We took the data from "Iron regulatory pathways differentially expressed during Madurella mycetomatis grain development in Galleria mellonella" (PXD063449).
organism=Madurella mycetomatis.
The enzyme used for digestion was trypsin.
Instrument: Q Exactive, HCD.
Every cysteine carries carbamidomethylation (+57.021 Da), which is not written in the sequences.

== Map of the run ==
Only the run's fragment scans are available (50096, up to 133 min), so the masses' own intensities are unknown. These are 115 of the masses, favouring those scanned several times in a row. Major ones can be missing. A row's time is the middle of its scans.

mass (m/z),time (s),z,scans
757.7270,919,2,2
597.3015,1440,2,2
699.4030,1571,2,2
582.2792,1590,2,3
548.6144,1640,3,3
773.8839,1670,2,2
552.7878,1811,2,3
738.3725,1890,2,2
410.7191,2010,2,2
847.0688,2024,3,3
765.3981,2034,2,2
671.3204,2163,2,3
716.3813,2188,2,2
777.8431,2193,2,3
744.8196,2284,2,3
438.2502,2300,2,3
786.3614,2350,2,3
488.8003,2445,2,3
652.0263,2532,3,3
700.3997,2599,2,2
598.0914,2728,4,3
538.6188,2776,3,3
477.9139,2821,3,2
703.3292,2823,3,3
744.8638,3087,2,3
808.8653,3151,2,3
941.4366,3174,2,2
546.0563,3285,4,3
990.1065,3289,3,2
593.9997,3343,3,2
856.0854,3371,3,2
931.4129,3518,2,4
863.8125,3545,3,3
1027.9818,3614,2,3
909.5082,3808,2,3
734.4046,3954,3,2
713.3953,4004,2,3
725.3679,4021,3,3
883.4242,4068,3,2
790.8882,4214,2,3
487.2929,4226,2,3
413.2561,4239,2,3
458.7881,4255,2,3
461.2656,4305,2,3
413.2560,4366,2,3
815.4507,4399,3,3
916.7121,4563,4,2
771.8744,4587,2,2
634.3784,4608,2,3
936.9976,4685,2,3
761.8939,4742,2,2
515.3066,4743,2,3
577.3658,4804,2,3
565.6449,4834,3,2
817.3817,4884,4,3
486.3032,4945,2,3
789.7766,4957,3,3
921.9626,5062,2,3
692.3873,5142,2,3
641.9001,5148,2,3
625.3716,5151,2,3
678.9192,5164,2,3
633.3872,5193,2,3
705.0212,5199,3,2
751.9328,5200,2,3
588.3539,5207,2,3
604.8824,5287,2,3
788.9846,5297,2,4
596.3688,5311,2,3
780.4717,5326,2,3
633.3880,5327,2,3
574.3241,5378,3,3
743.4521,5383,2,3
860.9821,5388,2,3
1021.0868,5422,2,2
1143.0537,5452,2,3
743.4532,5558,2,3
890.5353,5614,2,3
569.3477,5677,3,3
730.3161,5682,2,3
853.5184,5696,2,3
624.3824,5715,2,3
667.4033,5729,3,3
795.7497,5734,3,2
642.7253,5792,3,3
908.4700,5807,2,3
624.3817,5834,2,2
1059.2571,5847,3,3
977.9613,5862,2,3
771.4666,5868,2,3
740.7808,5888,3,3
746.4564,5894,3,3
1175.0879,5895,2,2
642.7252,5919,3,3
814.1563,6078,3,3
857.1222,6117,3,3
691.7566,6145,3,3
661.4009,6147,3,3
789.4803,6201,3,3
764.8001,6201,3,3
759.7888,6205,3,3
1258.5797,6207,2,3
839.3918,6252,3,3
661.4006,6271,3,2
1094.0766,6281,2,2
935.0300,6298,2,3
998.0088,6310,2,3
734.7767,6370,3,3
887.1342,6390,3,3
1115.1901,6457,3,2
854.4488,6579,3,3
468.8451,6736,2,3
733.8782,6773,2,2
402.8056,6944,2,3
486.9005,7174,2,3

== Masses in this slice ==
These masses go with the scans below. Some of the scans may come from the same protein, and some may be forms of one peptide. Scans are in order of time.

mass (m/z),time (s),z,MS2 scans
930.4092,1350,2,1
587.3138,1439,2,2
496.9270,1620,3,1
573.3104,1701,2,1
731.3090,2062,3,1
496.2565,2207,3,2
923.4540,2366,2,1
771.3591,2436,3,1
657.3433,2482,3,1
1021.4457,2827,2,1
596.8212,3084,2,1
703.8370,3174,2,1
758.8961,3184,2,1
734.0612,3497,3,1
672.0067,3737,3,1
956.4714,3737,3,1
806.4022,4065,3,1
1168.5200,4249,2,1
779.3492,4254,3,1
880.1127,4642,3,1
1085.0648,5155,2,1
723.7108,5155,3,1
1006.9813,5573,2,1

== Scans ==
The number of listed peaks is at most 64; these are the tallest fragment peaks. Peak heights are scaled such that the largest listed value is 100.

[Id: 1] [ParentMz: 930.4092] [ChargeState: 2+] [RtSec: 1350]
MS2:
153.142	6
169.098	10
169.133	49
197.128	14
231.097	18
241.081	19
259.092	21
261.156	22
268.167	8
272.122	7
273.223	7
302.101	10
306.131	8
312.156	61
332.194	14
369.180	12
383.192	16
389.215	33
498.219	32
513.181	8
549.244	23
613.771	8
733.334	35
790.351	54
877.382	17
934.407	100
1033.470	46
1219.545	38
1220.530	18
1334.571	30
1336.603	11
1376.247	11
Explained peaks: [(261.156, "y3"), (332.194, "y4"), (389.215, "y5"), (549.244, "y6"), (733.334, "y8"), (790.351, "y9"), (877.382, "y10"), (934.407, "y11"), (1033.470, "y12"), (1219.545, "y14"), (1334.571, "y15"), (259.092, "b2"), (241.081, "b2-H2O"), (231.097, "a2"), (169.098, "int. AP"), (169.133, "int. PV-CO"), (197.128, "int. PV"), (268.167, "int. APV"), (272.122, "int. VDG"), (302.101, "int. DGE"), (312.156, "int. PVD"), (369.180, "int. PVDG"), (383.192, "int. APVD"), (498.219, "int. PVDGE")]
Candidate: EEAPVDGEVGSGPSCGAGGK
Certainty: 99%

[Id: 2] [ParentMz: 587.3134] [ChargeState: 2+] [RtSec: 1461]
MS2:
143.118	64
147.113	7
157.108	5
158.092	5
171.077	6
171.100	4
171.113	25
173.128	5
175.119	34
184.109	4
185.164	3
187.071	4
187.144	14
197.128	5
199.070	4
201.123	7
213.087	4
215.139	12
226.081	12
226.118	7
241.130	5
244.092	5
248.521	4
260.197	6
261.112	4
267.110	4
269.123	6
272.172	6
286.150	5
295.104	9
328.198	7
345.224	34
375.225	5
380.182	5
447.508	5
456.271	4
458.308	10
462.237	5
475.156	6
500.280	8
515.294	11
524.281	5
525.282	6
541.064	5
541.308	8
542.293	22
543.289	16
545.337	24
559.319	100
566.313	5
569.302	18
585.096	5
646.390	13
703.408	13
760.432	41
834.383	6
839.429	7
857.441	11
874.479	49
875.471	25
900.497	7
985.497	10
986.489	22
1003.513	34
Explained peaks: [(175.119, "y1"), (345.224, "y3"), (458.308, "y4"), (545.337, "y5"), (646.390, "y6"), (703.408, "y7"), (760.432, "y8"), (874.479, "y9"), (1003.513, "y10"), (171.113, "b2"), (157.108, "y1-H2O"), (158.092, "y1-NH3"), (328.198, "y3-NH3"), (857.441, "y9-NH3"), (985.497, "y10-H2O"), (986.489, "y10-NH3"), (543.289, "y11-NH3²⁺"), (143.118, "a2"), (173.128, "int. SI-CO"), (201.123, "int. SI"), (226.081, "int. EN-H2O"), (244.092, "int. EN")]
Candidate: AVENGGTSIGIR
Certainty: 99%

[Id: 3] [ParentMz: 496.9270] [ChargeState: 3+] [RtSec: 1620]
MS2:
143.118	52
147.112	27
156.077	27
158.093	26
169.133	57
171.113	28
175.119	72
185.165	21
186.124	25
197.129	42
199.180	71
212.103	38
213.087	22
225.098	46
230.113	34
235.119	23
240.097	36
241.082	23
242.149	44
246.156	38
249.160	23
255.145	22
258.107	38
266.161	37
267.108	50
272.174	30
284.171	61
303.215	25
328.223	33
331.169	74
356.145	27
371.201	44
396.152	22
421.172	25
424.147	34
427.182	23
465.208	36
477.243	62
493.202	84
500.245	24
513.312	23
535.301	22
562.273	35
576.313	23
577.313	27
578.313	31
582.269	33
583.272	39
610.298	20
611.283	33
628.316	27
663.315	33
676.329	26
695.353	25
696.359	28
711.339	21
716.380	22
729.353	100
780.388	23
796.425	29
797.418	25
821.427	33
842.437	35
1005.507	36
Explained peaks: [(147.112, "y1"), (284.171, "y2"), (371.201, "y3"), (500.245, "y4"), (729.353, "y6"), (842.437, "y7"), (1005.507, "y8"), (266.161, "y2-H2O"), (610.298, "y5-H2O"), (611.283, "y5-NH3"), (711.339, "y6-H2O"), (663.315, "b11-NH3²⁺"), (199.180, "a2"), (421.172, "int. QEY")]
Candidate: ILQEYITQESHK
Certainty: 99%

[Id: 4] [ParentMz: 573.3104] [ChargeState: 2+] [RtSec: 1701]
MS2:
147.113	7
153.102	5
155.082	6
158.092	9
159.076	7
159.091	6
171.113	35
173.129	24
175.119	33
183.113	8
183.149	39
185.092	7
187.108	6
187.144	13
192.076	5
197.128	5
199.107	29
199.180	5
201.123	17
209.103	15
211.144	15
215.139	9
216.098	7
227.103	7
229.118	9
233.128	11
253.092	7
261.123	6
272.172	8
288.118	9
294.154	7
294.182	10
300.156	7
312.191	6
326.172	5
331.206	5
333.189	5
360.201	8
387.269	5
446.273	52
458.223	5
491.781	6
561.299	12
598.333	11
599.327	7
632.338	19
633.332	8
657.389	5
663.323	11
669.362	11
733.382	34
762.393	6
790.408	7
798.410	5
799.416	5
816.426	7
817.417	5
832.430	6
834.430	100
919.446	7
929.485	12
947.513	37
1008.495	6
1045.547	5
Explained peaks: [(175.119, "y1"), (333.189, "y3"), (446.273, "y4"), (561.299, "y5"), (632.338, "y6"), (733.382, "y7"), (834.430, "y8"), (947.513, "y9"), (199.107, "b2"), (312.191, "b3"), (158.092, "y1-NH3"), (816.426, "y8-H2O"), (817.417, "y8-NH3"), (294.182, "b3-H2O"), (171.113, "a2"), (159.076, "int. AS"), (183.149, "int. PI-CO"), (187.144, "int. IT-CO"), (197.128, "int. IT-H2O"), (201.123, "int. DL-CO"), (211.144, "int. PI"), (215.139, "int. IT"), (229.118, "int. DL"), (288.118, "int. TAD"), (300.156, "int. ADL")]
Candidate: TPITTADLASR
Certainty: 99%

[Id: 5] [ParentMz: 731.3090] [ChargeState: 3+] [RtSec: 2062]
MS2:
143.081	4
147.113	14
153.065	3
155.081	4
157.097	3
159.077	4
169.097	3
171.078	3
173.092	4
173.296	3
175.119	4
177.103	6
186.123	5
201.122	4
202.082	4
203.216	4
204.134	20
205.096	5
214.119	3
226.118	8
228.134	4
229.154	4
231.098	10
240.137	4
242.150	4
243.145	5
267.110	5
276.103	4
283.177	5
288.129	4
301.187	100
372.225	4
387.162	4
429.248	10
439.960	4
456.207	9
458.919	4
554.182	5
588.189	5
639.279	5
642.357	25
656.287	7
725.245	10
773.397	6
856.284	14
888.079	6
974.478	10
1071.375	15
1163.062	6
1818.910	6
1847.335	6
Explained peaks: [(147.113, "y1"), (204.134, "y2"), (301.187, "y3"), (372.225, "y4"), (429.248, "y5"), (642.357, "y8"), (773.397, "y9"), (974.478, "y12"), (554.182, "b5"), (725.245, "b8"), (856.284, "b9"), (1071.375, "b12"), (186.123, "y2-H2O"), (283.177, "y3-H2O"), (155.081, "int. PG"), (157.097, "int. GV"), (159.077, "int. TG"), (169.097, "int. AP"), (177.103, "int. GF-CO"), (202.082, "int. GGS"), (205.096, "int. GF"), (214.119, "int. GGV"), (226.118, "int. GAP"), (228.134, "int. VGA"), (267.110, "int. EH"), (276.103, "int. GSM")]
Candidate: GDDEHGGGMTGGFGGSMGGVGAPGK
Certainty: 99%

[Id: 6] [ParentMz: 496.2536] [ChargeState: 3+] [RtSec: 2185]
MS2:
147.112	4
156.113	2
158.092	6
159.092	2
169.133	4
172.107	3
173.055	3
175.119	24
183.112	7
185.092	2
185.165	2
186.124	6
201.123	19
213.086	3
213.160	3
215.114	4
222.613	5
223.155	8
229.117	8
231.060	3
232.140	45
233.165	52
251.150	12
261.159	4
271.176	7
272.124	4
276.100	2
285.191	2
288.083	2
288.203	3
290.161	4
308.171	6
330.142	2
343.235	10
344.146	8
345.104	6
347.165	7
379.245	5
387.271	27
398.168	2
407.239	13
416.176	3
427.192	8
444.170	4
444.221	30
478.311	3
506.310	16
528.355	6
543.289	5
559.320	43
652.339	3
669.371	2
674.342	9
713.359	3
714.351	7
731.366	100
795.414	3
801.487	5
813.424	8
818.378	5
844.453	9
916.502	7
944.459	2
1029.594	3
Explained peaks: [(175.119, "y1"), (232.140, "y2"), (347.165, "y3"), (444.221, "y4"), (222.613, "y4²⁺"), (543.289, "y5"), (818.378, "y8"), (251.150, "b2"), (308.171, "b3"), (407.239, "b4"), (506.310, "b5"), (669.371, "b6"), (813.424, "b8"), (944.459, "b9"), (158.092, "y1-NH3"), (215.114, "y2-NH3"), (330.142, "y3-NH3"), (427.192, "y4-NH3"), (290.161, "b3-H2O"), (795.414, "b8-H2O"), (223.155, "a2"), (379.245, "a4"), (478.311, "a5"), (276.100, "int. SGM")]
Candidate: HLGVVYSGMVPDGR
Certainty: 99%
Probably mixed in: FIGDGDVIR, charge 2, m/z 496.26; its peaks: b2 261.159, y2 288.203, y3 387.271, y5 559.320, y6 674.342, y7 731.366, y8 844.453

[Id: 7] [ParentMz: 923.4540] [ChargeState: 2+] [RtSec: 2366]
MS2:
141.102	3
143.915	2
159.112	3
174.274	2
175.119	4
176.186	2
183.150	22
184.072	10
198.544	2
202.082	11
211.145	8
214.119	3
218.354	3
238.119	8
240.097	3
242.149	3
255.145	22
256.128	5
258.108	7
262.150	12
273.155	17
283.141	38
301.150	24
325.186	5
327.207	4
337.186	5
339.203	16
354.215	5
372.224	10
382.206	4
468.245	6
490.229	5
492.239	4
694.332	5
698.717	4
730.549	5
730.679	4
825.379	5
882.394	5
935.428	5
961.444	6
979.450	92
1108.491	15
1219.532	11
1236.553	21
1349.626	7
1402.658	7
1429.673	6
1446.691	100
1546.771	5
Explained peaks: [(175.119, "y1"), (262.150, "y2"), (492.239, "y4"), (694.332, "y6"), (825.379, "y7"), (882.394, "y8"), (979.450, "y9"), (490.229, "y9²⁺"), (1108.491, "y10"), (1236.553, "y11"), (1349.626, "y12"), (1446.691, "y13"), (202.082, "b3"), (301.150, "b4"), (961.444, "y9-H2O"), (1219.532, "y11-NH3"), (1429.673, "y13-NH3"), (184.072, "b3-H2O"), (283.141, "b4-H2O"), (382.206, "b5-H2O"), (273.155, "a4"), (183.150, "int. PI-CO"), (211.145, "int. PI"), (240.097, "int. QE-H2O"), (242.149, "int. IQ"), (258.108, "int. QE"), (339.203, "int. PIQ"), (468.245, "int. PIQE")]
Candidate: GGSVVPIQEPGMTTTESR
Certainty: 99%

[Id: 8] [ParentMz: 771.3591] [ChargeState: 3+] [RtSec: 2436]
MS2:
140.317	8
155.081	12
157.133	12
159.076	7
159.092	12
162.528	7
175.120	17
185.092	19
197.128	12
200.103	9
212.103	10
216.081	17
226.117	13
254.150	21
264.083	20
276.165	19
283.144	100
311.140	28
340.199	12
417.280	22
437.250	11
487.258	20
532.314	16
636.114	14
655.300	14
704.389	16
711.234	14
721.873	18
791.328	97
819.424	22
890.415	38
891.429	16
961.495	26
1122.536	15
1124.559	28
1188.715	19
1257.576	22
Explained peaks: [(417.280, "y4"), (532.314, "y5"), (704.389, "y7"), (819.424, "y8"), (961.495, "y10"), (1124.559, "y11"), (311.140, "b2"), (891.429, "y18-H2O²⁺"), (283.144, "a2")]
Candidate: YFTTDDSGSLTYAADATDKAAK
Certainty: 90%

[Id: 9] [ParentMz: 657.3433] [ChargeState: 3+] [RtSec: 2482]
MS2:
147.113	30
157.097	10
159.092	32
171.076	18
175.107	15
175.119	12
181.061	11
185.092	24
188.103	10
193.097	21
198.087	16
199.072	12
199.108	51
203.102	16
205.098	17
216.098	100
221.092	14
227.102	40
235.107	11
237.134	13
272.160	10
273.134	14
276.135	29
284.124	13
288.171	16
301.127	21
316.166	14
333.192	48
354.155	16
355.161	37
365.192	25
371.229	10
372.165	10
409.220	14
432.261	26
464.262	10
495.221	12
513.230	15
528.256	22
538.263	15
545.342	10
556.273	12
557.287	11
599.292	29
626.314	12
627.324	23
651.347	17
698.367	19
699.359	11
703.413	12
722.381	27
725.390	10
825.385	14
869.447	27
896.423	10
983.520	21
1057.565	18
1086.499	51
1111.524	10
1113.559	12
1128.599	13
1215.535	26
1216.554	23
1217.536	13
Explained peaks: [(147.113, "y1"), (333.192, "y2"), (432.261, "y3"), (545.342, "y4"), (703.413, "y6"), (1057.565, "y9"), (1128.599, "y10"), (216.098, "b2"), (316.166, "y2-NH3"), (869.447, "y16-NH3²⁺"), (198.087, "b2-H2O"), (199.072, "b2-NH3"), (355.161, "b4-NH3"), (825.385, "b8-NH3"), (896.423, "b9-NH3"), (188.103, "a2"), (272.160, "int. SAI"), (365.192, "int. GAVH"), (371.229, "int. SAIV"), (372.165, "int. HYA"), (513.230, "int. PEQSA"), (626.314, "int. PEQSAI"), (159.092, "imm(W)")]
Candidate: TNVGAVHYAPEQSAIVWK
Certainty: 90%

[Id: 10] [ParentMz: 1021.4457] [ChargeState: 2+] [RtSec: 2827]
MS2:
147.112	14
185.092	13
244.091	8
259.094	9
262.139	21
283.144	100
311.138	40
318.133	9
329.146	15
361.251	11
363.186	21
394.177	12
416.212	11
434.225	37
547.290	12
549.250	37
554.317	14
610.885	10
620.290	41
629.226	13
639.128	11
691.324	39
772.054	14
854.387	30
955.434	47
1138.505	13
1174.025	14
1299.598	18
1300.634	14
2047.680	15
Compared with scan 8, this peptide measures about 270.18 Da lighter. Shared peaks include that scan's b2. Moved by the same mass: scan 8's y5 to 262.139 (y2 here), y8 to 549.250 (y5 here), y10 to 691.324 (y7 here), y11 to 854.387 (y8 here).
Explained peaks: [(147.112, "y1"), (262.139, "y2"), (363.186, "y3"), (434.225, "y4"), (549.250, "y5"), (620.290, "y6"), (691.324, "y7"), (854.387, "y8"), (955.434, "y9"), (1299.598, "y13"), (311.138, "b2"), (416.212, "y4-H2O"), (394.177, "b3-H2O"), (283.144, "a2"), (329.146, "int. AADA")]
Candidate: YFTTDDSGSLTYAADATDK
Certainty: 99%

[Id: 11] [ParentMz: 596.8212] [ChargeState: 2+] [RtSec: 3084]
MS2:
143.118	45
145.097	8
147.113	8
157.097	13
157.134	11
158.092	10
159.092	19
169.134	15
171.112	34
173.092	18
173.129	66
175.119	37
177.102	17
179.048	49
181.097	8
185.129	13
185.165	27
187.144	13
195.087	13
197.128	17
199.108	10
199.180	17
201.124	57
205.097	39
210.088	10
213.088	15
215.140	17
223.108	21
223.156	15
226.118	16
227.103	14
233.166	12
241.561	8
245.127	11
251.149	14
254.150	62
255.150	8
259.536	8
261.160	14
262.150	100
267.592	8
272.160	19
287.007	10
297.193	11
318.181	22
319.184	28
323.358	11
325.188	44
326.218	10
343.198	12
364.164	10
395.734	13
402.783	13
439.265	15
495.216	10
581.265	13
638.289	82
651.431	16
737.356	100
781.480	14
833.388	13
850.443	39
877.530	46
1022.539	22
Explained peaks: [(175.119, "y1"), (262.150, "y2"), (581.265, "y5"), (638.289, "y6"), (737.356, "y7"), (850.443, "y8"), (1022.539, "y10"), (171.112, "b2"), (272.160, "b3"), (343.198, "b4"), (158.092, "y1-NH3"), (245.127, "y2-NH3"), (254.150, "b3-H2O"), (325.188, "b4-H2O"), (143.118, "a2"), (145.097, "int. TA-CO"), (157.097, "int. VG"), (157.134, "int. AI-CO"), (173.092, "int. TA"), (177.102, "int. GF-CO"), (185.129, "int. AI"), (187.144, "int. IT-CO"), (197.128, "int. IT-H2O"), (205.097, "int. GF"), (215.140, "int. IT")]
Candidate: GITAIVGGFDSR
Certainty: 99%

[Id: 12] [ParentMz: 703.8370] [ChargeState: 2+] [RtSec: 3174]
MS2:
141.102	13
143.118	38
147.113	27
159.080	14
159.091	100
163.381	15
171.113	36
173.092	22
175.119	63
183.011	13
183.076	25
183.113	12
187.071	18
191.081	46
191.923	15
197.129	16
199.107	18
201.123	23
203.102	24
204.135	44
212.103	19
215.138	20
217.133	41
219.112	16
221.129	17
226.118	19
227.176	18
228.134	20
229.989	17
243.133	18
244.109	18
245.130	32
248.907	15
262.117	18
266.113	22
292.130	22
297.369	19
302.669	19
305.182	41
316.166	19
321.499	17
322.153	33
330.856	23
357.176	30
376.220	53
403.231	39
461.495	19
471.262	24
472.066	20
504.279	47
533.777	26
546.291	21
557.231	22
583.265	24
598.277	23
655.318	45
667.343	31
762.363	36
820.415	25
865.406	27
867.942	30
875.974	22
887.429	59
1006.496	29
Explained peaks: [(147.113, "y1"), (204.135, "y2"), (305.182, "y3"), (376.220, "y4"), (504.279, "y6"), (667.343, "y7"), (887.429, "y9"), (171.113, "b2"), (316.166, "b3-H2O"), (143.118, "a2"), (292.130, "int. YGA"), (159.091, "imm(W)")]
Candidate: GLYWGYYGAATGK
Certainty: 99%

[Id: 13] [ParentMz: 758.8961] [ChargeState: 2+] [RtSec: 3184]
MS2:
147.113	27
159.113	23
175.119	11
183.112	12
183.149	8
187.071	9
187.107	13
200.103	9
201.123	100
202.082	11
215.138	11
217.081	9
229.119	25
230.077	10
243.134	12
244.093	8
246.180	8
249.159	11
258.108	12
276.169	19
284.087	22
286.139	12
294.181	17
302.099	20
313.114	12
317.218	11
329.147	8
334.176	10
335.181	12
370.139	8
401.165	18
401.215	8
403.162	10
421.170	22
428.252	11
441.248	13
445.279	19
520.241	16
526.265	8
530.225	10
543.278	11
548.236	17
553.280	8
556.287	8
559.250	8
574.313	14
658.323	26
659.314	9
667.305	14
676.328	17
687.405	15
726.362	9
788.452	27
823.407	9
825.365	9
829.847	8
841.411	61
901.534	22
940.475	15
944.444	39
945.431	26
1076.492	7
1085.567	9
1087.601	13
Explained peaks: [(147.113, "y1"), (246.180, "y2"), (317.218, "y3"), (445.279, "y4"), (574.313, "y5"), (687.405, "y6"), (788.452, "y7"), (901.534, "y8"), (1087.601, "y10"), (229.119, "b2"), (286.139, "b3"), (428.252, "y4-NH3"), (201.123, "a2"), (202.082, "int. GGS"), (329.147, "int. EQA")]
Candidate: DLGGSGELTLEQAVK
Certainty: 99%

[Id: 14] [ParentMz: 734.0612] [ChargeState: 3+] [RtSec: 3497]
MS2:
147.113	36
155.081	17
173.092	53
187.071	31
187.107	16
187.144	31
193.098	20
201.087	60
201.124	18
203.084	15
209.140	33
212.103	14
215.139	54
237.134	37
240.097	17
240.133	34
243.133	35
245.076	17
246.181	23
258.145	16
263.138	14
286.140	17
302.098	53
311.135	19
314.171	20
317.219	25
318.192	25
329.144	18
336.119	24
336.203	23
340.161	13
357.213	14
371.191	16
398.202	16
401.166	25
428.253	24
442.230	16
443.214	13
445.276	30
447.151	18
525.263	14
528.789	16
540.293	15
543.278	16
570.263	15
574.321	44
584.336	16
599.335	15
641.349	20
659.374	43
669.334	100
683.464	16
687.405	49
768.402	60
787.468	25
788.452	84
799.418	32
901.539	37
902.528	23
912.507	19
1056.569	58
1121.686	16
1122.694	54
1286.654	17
Relative to scan 13, the neutral mass is about 683.38 Da heavier. Recurring here: scan 13's y1, y2, y3, y4, y5, y6, y7 and y8. Moved by the same mass: that scan's b2 to 912.507 (b8 here).
Explained peaks: [(147.113, "y1"), (246.181, "y2"), (317.219, "y3"), (445.276, "y4"), (574.321, "y5"), (687.405, "y6"), (788.452, "y7"), (901.539, "y8"), (201.087, "b2"), (314.171, "b3"), (443.214, "b4"), (799.418, "b7"), (912.507, "b8"), (428.253, "y4-NH3"), (173.092, "a2"), (286.140, "int. DLG"), (311.135, "int. EQA-H2O"), (329.144, "int. EQA"), (357.213, "int. KLD"), (371.191, "int. LEQ"), (442.230, "int. LEQA")]
Candidate: AELEKLDLGGSGELTLEQAVK
Certainty: 99%
Probably mixed in: HVVFGEVLEGYDVVEKIENVKTEPGDKPSQTVK, charge 5, m/z 734.79; its peaks: b2 237.134, b3 336.203, b5 540.293, y6 659.374, b6 669.334, b7 768.402, y7 787.468, y10 1056.569, y12 1286.654

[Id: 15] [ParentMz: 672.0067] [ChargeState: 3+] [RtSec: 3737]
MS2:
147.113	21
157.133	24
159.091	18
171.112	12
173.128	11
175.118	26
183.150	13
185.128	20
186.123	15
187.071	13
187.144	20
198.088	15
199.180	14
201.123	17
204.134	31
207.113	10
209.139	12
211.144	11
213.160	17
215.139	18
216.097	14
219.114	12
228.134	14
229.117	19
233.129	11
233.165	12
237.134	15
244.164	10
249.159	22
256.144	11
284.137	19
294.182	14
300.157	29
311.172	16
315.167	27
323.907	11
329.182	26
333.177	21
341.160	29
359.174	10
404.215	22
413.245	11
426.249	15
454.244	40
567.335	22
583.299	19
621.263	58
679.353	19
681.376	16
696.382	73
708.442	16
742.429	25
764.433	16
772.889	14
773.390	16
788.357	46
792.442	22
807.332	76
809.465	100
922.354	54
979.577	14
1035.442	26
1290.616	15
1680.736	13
Explained peaks: [(147.113, "y1"), (204.134, "y2"), (333.177, "y3"), (404.215, "y4"), (621.263, "y6"), (807.332, "y8"), (922.354, "y9"), (1035.442, "y10"), (583.299, "b5"), (696.382, "b6"), (809.465, "b7"), (979.577, "b9"), (186.123, "y2-H2O"), (315.167, "y3-H2O"), (679.353, "b6-NH3"), (792.442, "b7-NH3"), (157.133, "int. AL-CO"), (171.112, "int. GL"), (185.128, "int. AL"), (187.071, "int. GE"), (201.123, "int. LD-CO"), (213.160, "int. IV"), (229.117, "int. LD"), (256.144, "int. PW-CO"), (284.137, "int. PW"), (300.157, "int. ALD"), (341.160, "int. PWG"), (454.244, "int. PWGL"), (159.091, "imm(W)")]
Candidate: KNPWGLIVALDGEGCAEGK
Certainty: 99%

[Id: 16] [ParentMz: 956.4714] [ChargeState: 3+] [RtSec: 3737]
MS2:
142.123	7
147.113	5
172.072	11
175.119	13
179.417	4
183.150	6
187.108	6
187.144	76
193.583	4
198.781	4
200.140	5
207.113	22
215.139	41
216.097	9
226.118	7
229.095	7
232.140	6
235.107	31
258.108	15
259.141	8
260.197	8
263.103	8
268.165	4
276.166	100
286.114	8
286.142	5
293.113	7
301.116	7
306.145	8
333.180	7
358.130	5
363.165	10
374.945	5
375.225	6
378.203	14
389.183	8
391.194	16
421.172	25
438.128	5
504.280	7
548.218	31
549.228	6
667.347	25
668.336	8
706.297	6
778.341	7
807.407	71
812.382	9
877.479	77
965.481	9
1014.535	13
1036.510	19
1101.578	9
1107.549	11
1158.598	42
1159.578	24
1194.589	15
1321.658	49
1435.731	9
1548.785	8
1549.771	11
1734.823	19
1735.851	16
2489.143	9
Explained peaks: [(175.119, "y1"), (276.166, "y2"), (391.194, "y3"), (504.280, "y4"), (667.347, "y5"), (877.479, "y7"), (1014.535, "y8"), (1101.578, "y9"), (1158.598, "y10"), (1321.658, "y11"), (1548.785, "y13"), (1734.823, "y15"), (215.139, "b2"), (378.203, "b3"), (259.141, "y2-NH3"), (1107.549, "y20-H2O²⁺"), (187.144, "a2"), (172.072, "int. GN"), (207.113, "int. YA-CO"), (229.095, "int. NN"), (235.107, "int. YA"), (258.108, "int. AAD"), (286.114, "int. GNN"), (286.142, "int. ADV"), (301.116, "int. DAN"), (306.145, "int. YAA"), (421.172, "int. YAAD")]
Candidate: TIYAADVGNNIDANIYGSHPIYLDTR with an M+1 precursor
Certainty: 95%

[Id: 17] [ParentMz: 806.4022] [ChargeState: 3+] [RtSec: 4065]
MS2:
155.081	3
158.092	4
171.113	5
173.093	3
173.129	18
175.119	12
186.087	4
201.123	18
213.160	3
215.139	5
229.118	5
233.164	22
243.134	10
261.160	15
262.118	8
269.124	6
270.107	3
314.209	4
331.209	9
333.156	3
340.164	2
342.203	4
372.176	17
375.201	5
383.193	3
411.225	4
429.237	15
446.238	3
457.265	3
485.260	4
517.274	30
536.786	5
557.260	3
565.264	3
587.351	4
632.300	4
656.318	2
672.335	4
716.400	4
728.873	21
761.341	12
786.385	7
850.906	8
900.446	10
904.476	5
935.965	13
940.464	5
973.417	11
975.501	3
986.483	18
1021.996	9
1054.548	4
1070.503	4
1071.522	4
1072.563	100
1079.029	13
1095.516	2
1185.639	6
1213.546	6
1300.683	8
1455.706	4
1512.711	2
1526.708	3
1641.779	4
Explained peaks: [(175.119, "y1"), (331.209, "y3"), (517.274, "y5"), (632.300, "y6"), (761.341, "y7"), (973.417, "y9"), (565.264, "y10²⁺"), (672.335, "y12²⁺"), (728.873, "y13²⁺"), (786.385, "y14²⁺"), (850.906, "y15²⁺"), (900.446, "y16²⁺"), (935.965, "y17²⁺"), (986.483, "y18²⁺"), (1021.996, "y19²⁺"), (1079.029, "y20²⁺"), (261.160, "b2"), (375.201, "b3"), (446.238, "b4"), (158.092, "y1-NH3"), (1213.546, "y11-NH3"), (1070.503, "y20-NH3²⁺"), (233.164, "a2"), (155.081, "int. AT-H2O"), (171.113, "int. AV"), (173.093, "int. AT"), (186.087, "int. NA"), (201.123, "int. VE-CO"), (215.139, "int. IT"), (229.118, "int. VE"), (262.118, "int. FN"), (333.156, "int. FNA"), (342.203, "int. DLI")]
Candidate: LFNATAVEDLITRPDEDGEGVR
Certainty: 99%

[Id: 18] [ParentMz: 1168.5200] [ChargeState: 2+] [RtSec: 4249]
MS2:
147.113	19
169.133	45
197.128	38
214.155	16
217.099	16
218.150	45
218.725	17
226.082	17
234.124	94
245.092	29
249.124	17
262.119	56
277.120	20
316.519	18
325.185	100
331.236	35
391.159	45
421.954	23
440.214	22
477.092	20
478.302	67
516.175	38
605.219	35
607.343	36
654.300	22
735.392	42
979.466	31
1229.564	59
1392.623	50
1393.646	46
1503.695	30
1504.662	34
Explained peaks: [(147.113, "y1"), (218.150, "y2"), (331.236, "y3"), (478.302, "y4"), (607.343, "y5"), (735.392, "y7"), (979.466, "y9"), (1229.564, "y11"), (1392.623, "y12"), (262.119, "b2"), (391.159, "b3"), (245.092, "b2-NH3"), (234.124, "a2"), (169.133, "int. PV-CO"), (197.128, "int. PV"), (325.185, "int. PVQ"), (440.214, "int. DPVQ")]
Candidate: NFENDPVQYSYDEGAEFLAK
Certainty: 99%

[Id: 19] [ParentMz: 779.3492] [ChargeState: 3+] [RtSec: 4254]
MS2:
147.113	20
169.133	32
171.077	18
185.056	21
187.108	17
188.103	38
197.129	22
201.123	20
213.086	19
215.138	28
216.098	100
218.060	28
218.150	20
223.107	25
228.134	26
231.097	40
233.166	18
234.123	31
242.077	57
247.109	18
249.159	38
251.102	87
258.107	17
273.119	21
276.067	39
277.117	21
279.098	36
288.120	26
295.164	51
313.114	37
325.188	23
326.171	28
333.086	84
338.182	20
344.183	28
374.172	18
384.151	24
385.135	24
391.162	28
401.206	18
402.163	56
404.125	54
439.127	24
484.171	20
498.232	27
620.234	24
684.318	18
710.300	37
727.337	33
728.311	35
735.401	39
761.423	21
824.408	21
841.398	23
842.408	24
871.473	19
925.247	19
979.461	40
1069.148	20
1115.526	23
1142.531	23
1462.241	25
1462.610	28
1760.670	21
The same neutral mass as scan 18, at another charge and at about the same time. Recurring here: that scan's b3, y1, y2, y7 and y9.
Explained peaks: [(147.113, "y1"), (218.150, "y2"), (735.401, "y7"), (979.461, "y9"), (1142.531, "y10"), (391.162, "b3"), (620.234, "b5"), (201.123, "y2-NH3"), (234.123, "a2")]
Candidate: NFENDPVQYSYDEGAEFLAK
Certainty: 90%

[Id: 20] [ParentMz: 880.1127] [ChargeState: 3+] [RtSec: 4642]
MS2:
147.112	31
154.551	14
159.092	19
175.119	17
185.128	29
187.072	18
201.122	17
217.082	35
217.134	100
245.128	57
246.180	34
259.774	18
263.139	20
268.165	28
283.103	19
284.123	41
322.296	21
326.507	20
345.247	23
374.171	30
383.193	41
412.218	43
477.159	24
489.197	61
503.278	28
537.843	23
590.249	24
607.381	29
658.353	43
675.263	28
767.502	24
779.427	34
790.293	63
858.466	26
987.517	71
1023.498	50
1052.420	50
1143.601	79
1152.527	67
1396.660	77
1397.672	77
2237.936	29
Explained peaks: [(147.112, "y1"), (246.180, "y2"), (345.247, "y3"), (607.381, "y5"), (779.427, "y7"), (1023.498, "y9"), (1152.527, "y10"), (1396.660, "y12"), (412.218, "b4"), (658.353, "b6"), (858.466, "b8"), (987.517, "b9"), (1143.601, "b11"), (284.123, "int. PAD"), (374.171, "int. PFE"), (383.193, "int. PADV"), (489.197, "int. PFED"), (675.263, "int. PFEDEG"), (1397.672, "y12+i")]
Candidate: KPADVFLSEVGVPFEDEGDYVVVK
Certainty: 99%

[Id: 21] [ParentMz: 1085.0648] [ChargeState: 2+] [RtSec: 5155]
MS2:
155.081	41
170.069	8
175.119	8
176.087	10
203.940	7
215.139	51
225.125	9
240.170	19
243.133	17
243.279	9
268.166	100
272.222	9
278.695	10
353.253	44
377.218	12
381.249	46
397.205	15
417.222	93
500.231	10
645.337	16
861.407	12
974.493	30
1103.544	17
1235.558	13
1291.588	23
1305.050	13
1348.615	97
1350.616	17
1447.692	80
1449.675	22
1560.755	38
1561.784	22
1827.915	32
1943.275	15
Explained peaks: [(175.119, "y1"), (417.222, "y4"), (645.337, "y6"), (861.407, "y8"), (974.493, "y9"), (1103.544, "y10"), (1291.588, "y12"), (1348.615, "y13"), (1447.692, "y14"), (1560.755, "y15"), (1827.915, "y18"), (243.133, "b2"), (225.125, "b2-H2O"), (215.139, "a2"), (155.081, "int. PG"), (268.166, "int. PGL"), (381.249, "int. PGLI")]
Candidate: EIVPGLIVGGMELSEIDGANR
Certainty: 99%

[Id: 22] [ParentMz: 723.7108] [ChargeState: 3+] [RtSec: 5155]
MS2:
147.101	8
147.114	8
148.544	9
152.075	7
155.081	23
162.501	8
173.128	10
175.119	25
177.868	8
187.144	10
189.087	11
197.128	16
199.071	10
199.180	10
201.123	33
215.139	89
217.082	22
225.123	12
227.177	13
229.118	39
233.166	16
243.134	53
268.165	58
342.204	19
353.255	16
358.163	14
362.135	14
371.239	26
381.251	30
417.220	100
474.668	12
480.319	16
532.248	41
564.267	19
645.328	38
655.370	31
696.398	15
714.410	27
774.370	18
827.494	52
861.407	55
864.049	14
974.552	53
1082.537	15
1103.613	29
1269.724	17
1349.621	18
The same neutral mass as scan 21, in a different charge state and at about the same time. Shared peaks include that scan's b2, y1, y4, y6 and y8.
Explained peaks: [(175.119, "y1"), (417.220, "y4"), (532.248, "y5"), (645.328, "y6"), (774.370, "y7"), (861.407, "y8"), (243.134, "b2"), (342.204, "b3"), (225.123, "b2-H2O"), (215.139, "a2"), (268.165, "int. PGL"), (358.163, "int. EID"), (381.251, "int. PGLI"), (480.319, "int. PGLIV")]
Candidate: EIVPGLIVGGMELSEIDGANR
Certainty: 90%

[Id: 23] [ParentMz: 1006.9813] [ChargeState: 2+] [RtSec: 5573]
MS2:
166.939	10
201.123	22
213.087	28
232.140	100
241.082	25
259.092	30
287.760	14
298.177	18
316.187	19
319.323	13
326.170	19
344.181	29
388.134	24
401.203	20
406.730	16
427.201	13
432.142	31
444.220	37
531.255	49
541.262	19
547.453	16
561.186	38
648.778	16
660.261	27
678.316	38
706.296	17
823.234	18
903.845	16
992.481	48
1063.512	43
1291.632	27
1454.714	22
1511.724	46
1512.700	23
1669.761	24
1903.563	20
Explained peaks: [(232.140, "y2"), (444.220, "y4"), (531.255, "y5"), (678.316, "y6"), (992.481, "y9"), (1063.512, "y10"), (1291.632, "y12"), (1454.714, "y13"), (1511.724, "y14"), (1669.761, "y16"), (344.181, "b3"), (401.203, "b4"), (427.201, "y4-NH3"), (213.087, "b2-H2O"), (326.170, "b3-H2O"), (541.262, "b6-H2O"), (316.187, "a3"), (201.123, "int. SI")]
Candidate: (+42.01)-TSIGTGYDLANSIFSPDGR
Certainty: 99%

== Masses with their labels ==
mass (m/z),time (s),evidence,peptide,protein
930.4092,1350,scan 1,EEAPVDGEVGSGPSCGAGGK,Proteasome subunit alpha type (A0A175WB08)
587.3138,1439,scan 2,AVENGGTSIGIR,Proteasome subunit alpha type (A0A175WB08)
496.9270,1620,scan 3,ILQEYITQESHK,AP-1 complex subunit mu-1 (A0A175VY69)
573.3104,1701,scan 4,TPITTADLASR,Proteasome subunit alpha type (A0A175WB08)
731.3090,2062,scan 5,GDDEHGGGMTGGFGGSMGGVGAPGK,AP-1 complex subunit mu-1 (A0A175VY69)
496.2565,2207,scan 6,HLGVVYSGMVPDGR,Proteasome subunit alpha type (A0A175WB08)
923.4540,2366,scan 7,GGSVVPIQEPGMTTTESR,alpha-glucosidase (A0A175VX48)
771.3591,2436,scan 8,YFTTDDSGSLTYAADATDKAAK,alpha-glucosidase (A0A175VX48)
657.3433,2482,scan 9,TNVGAVHYAPEQSAIVWK,AP-1 complex subunit mu-1 (A0A175VY69)
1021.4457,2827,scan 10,YFTTDDSGSLTYAADATDK,alpha-glucosidase (A0A175VX48)
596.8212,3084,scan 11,GITAIVGGFDSR,Proteasome subunit alpha type (A0A175WB08)
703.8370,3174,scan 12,GLYWGYYGAATGK,Proteasome subunit alpha type (A0A175WB08)
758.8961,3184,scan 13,DLGGSGELTLEQAVK,Proteasome subunit alpha type (A0A175WB08)
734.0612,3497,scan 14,AELEKLDLGGSGELTLEQAVK,Proteasome subunit alpha type (A0A175WB08)
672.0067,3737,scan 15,KNPWGLIVALDGEGCAEGK,alpha-glucosidase (A0A175VX48)
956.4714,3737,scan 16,TIYAADVGNNIDANIYGSHPIYLDTR with an M+1 precursor,alpha-glucosidase (A0A175VX48)
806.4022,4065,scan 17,LFNATAVEDLITRPDEDGEGVR,Thiamine thiazole synthase (A0A175VUA7)
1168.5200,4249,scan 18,NFENDPVQYSYDEGAEFLAK,alpha-glucosidase (A0A175VX48)
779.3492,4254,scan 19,NFENDPVQYSYDEGAEFLAK,alpha-glucosidase (A0A175VX48)
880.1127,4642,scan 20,KPADVFLSEVGVPFEDEGDYVVVK,Thiamine thiazole synthase (A0A175VUA7)
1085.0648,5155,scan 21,EIVPGLIVGGMELSEIDGANR,Thiamine thiazole synthase (A0A175VUA7)
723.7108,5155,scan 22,EIVPGLIVGGMELSEIDGANR,Thiamine thiazole synthase (A0A175VUA7)
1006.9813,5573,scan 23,(+42.01)-TSIGTGYDLANSIFSPDGR,Proteasome subunit alpha type (A0A175WB08)

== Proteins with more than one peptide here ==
- Scans 1, 2, 4, 6, 11, 12, 13, 14 and 23: 9 peptides of Proteasome subunit alpha type (MMYC01_202932, A0A175WB08). These scans cover residues 2-20, 30-41, 73-86, 105-115, 133-164, 182-194 and 201-221 of its 291 residues.
- Scans 3, 5 and 9: 3 peptides of AP-1 complex subunit mu-1 (MMYC01_206849, A0A175VY69). These scans cover residues 130-141, 327-344 and 367-391 of its 448 residues.
- Scans 7, 8, 10, 15, 16, 18 and 19: 6 peptides of alpha-glucosidase (MMYC01_206662, A0A175VX48). These scans cover residues 226-273, 384-403 and 863-899 of its 998 residues.
- Scans 17, 20, 21 and 22: 3 peptides of Thiamine thiazole synthase (MMYC01_208219, A0A175VUA7). These scans cover residues 130-153, 174-195 and 274-294 of its 326 residues.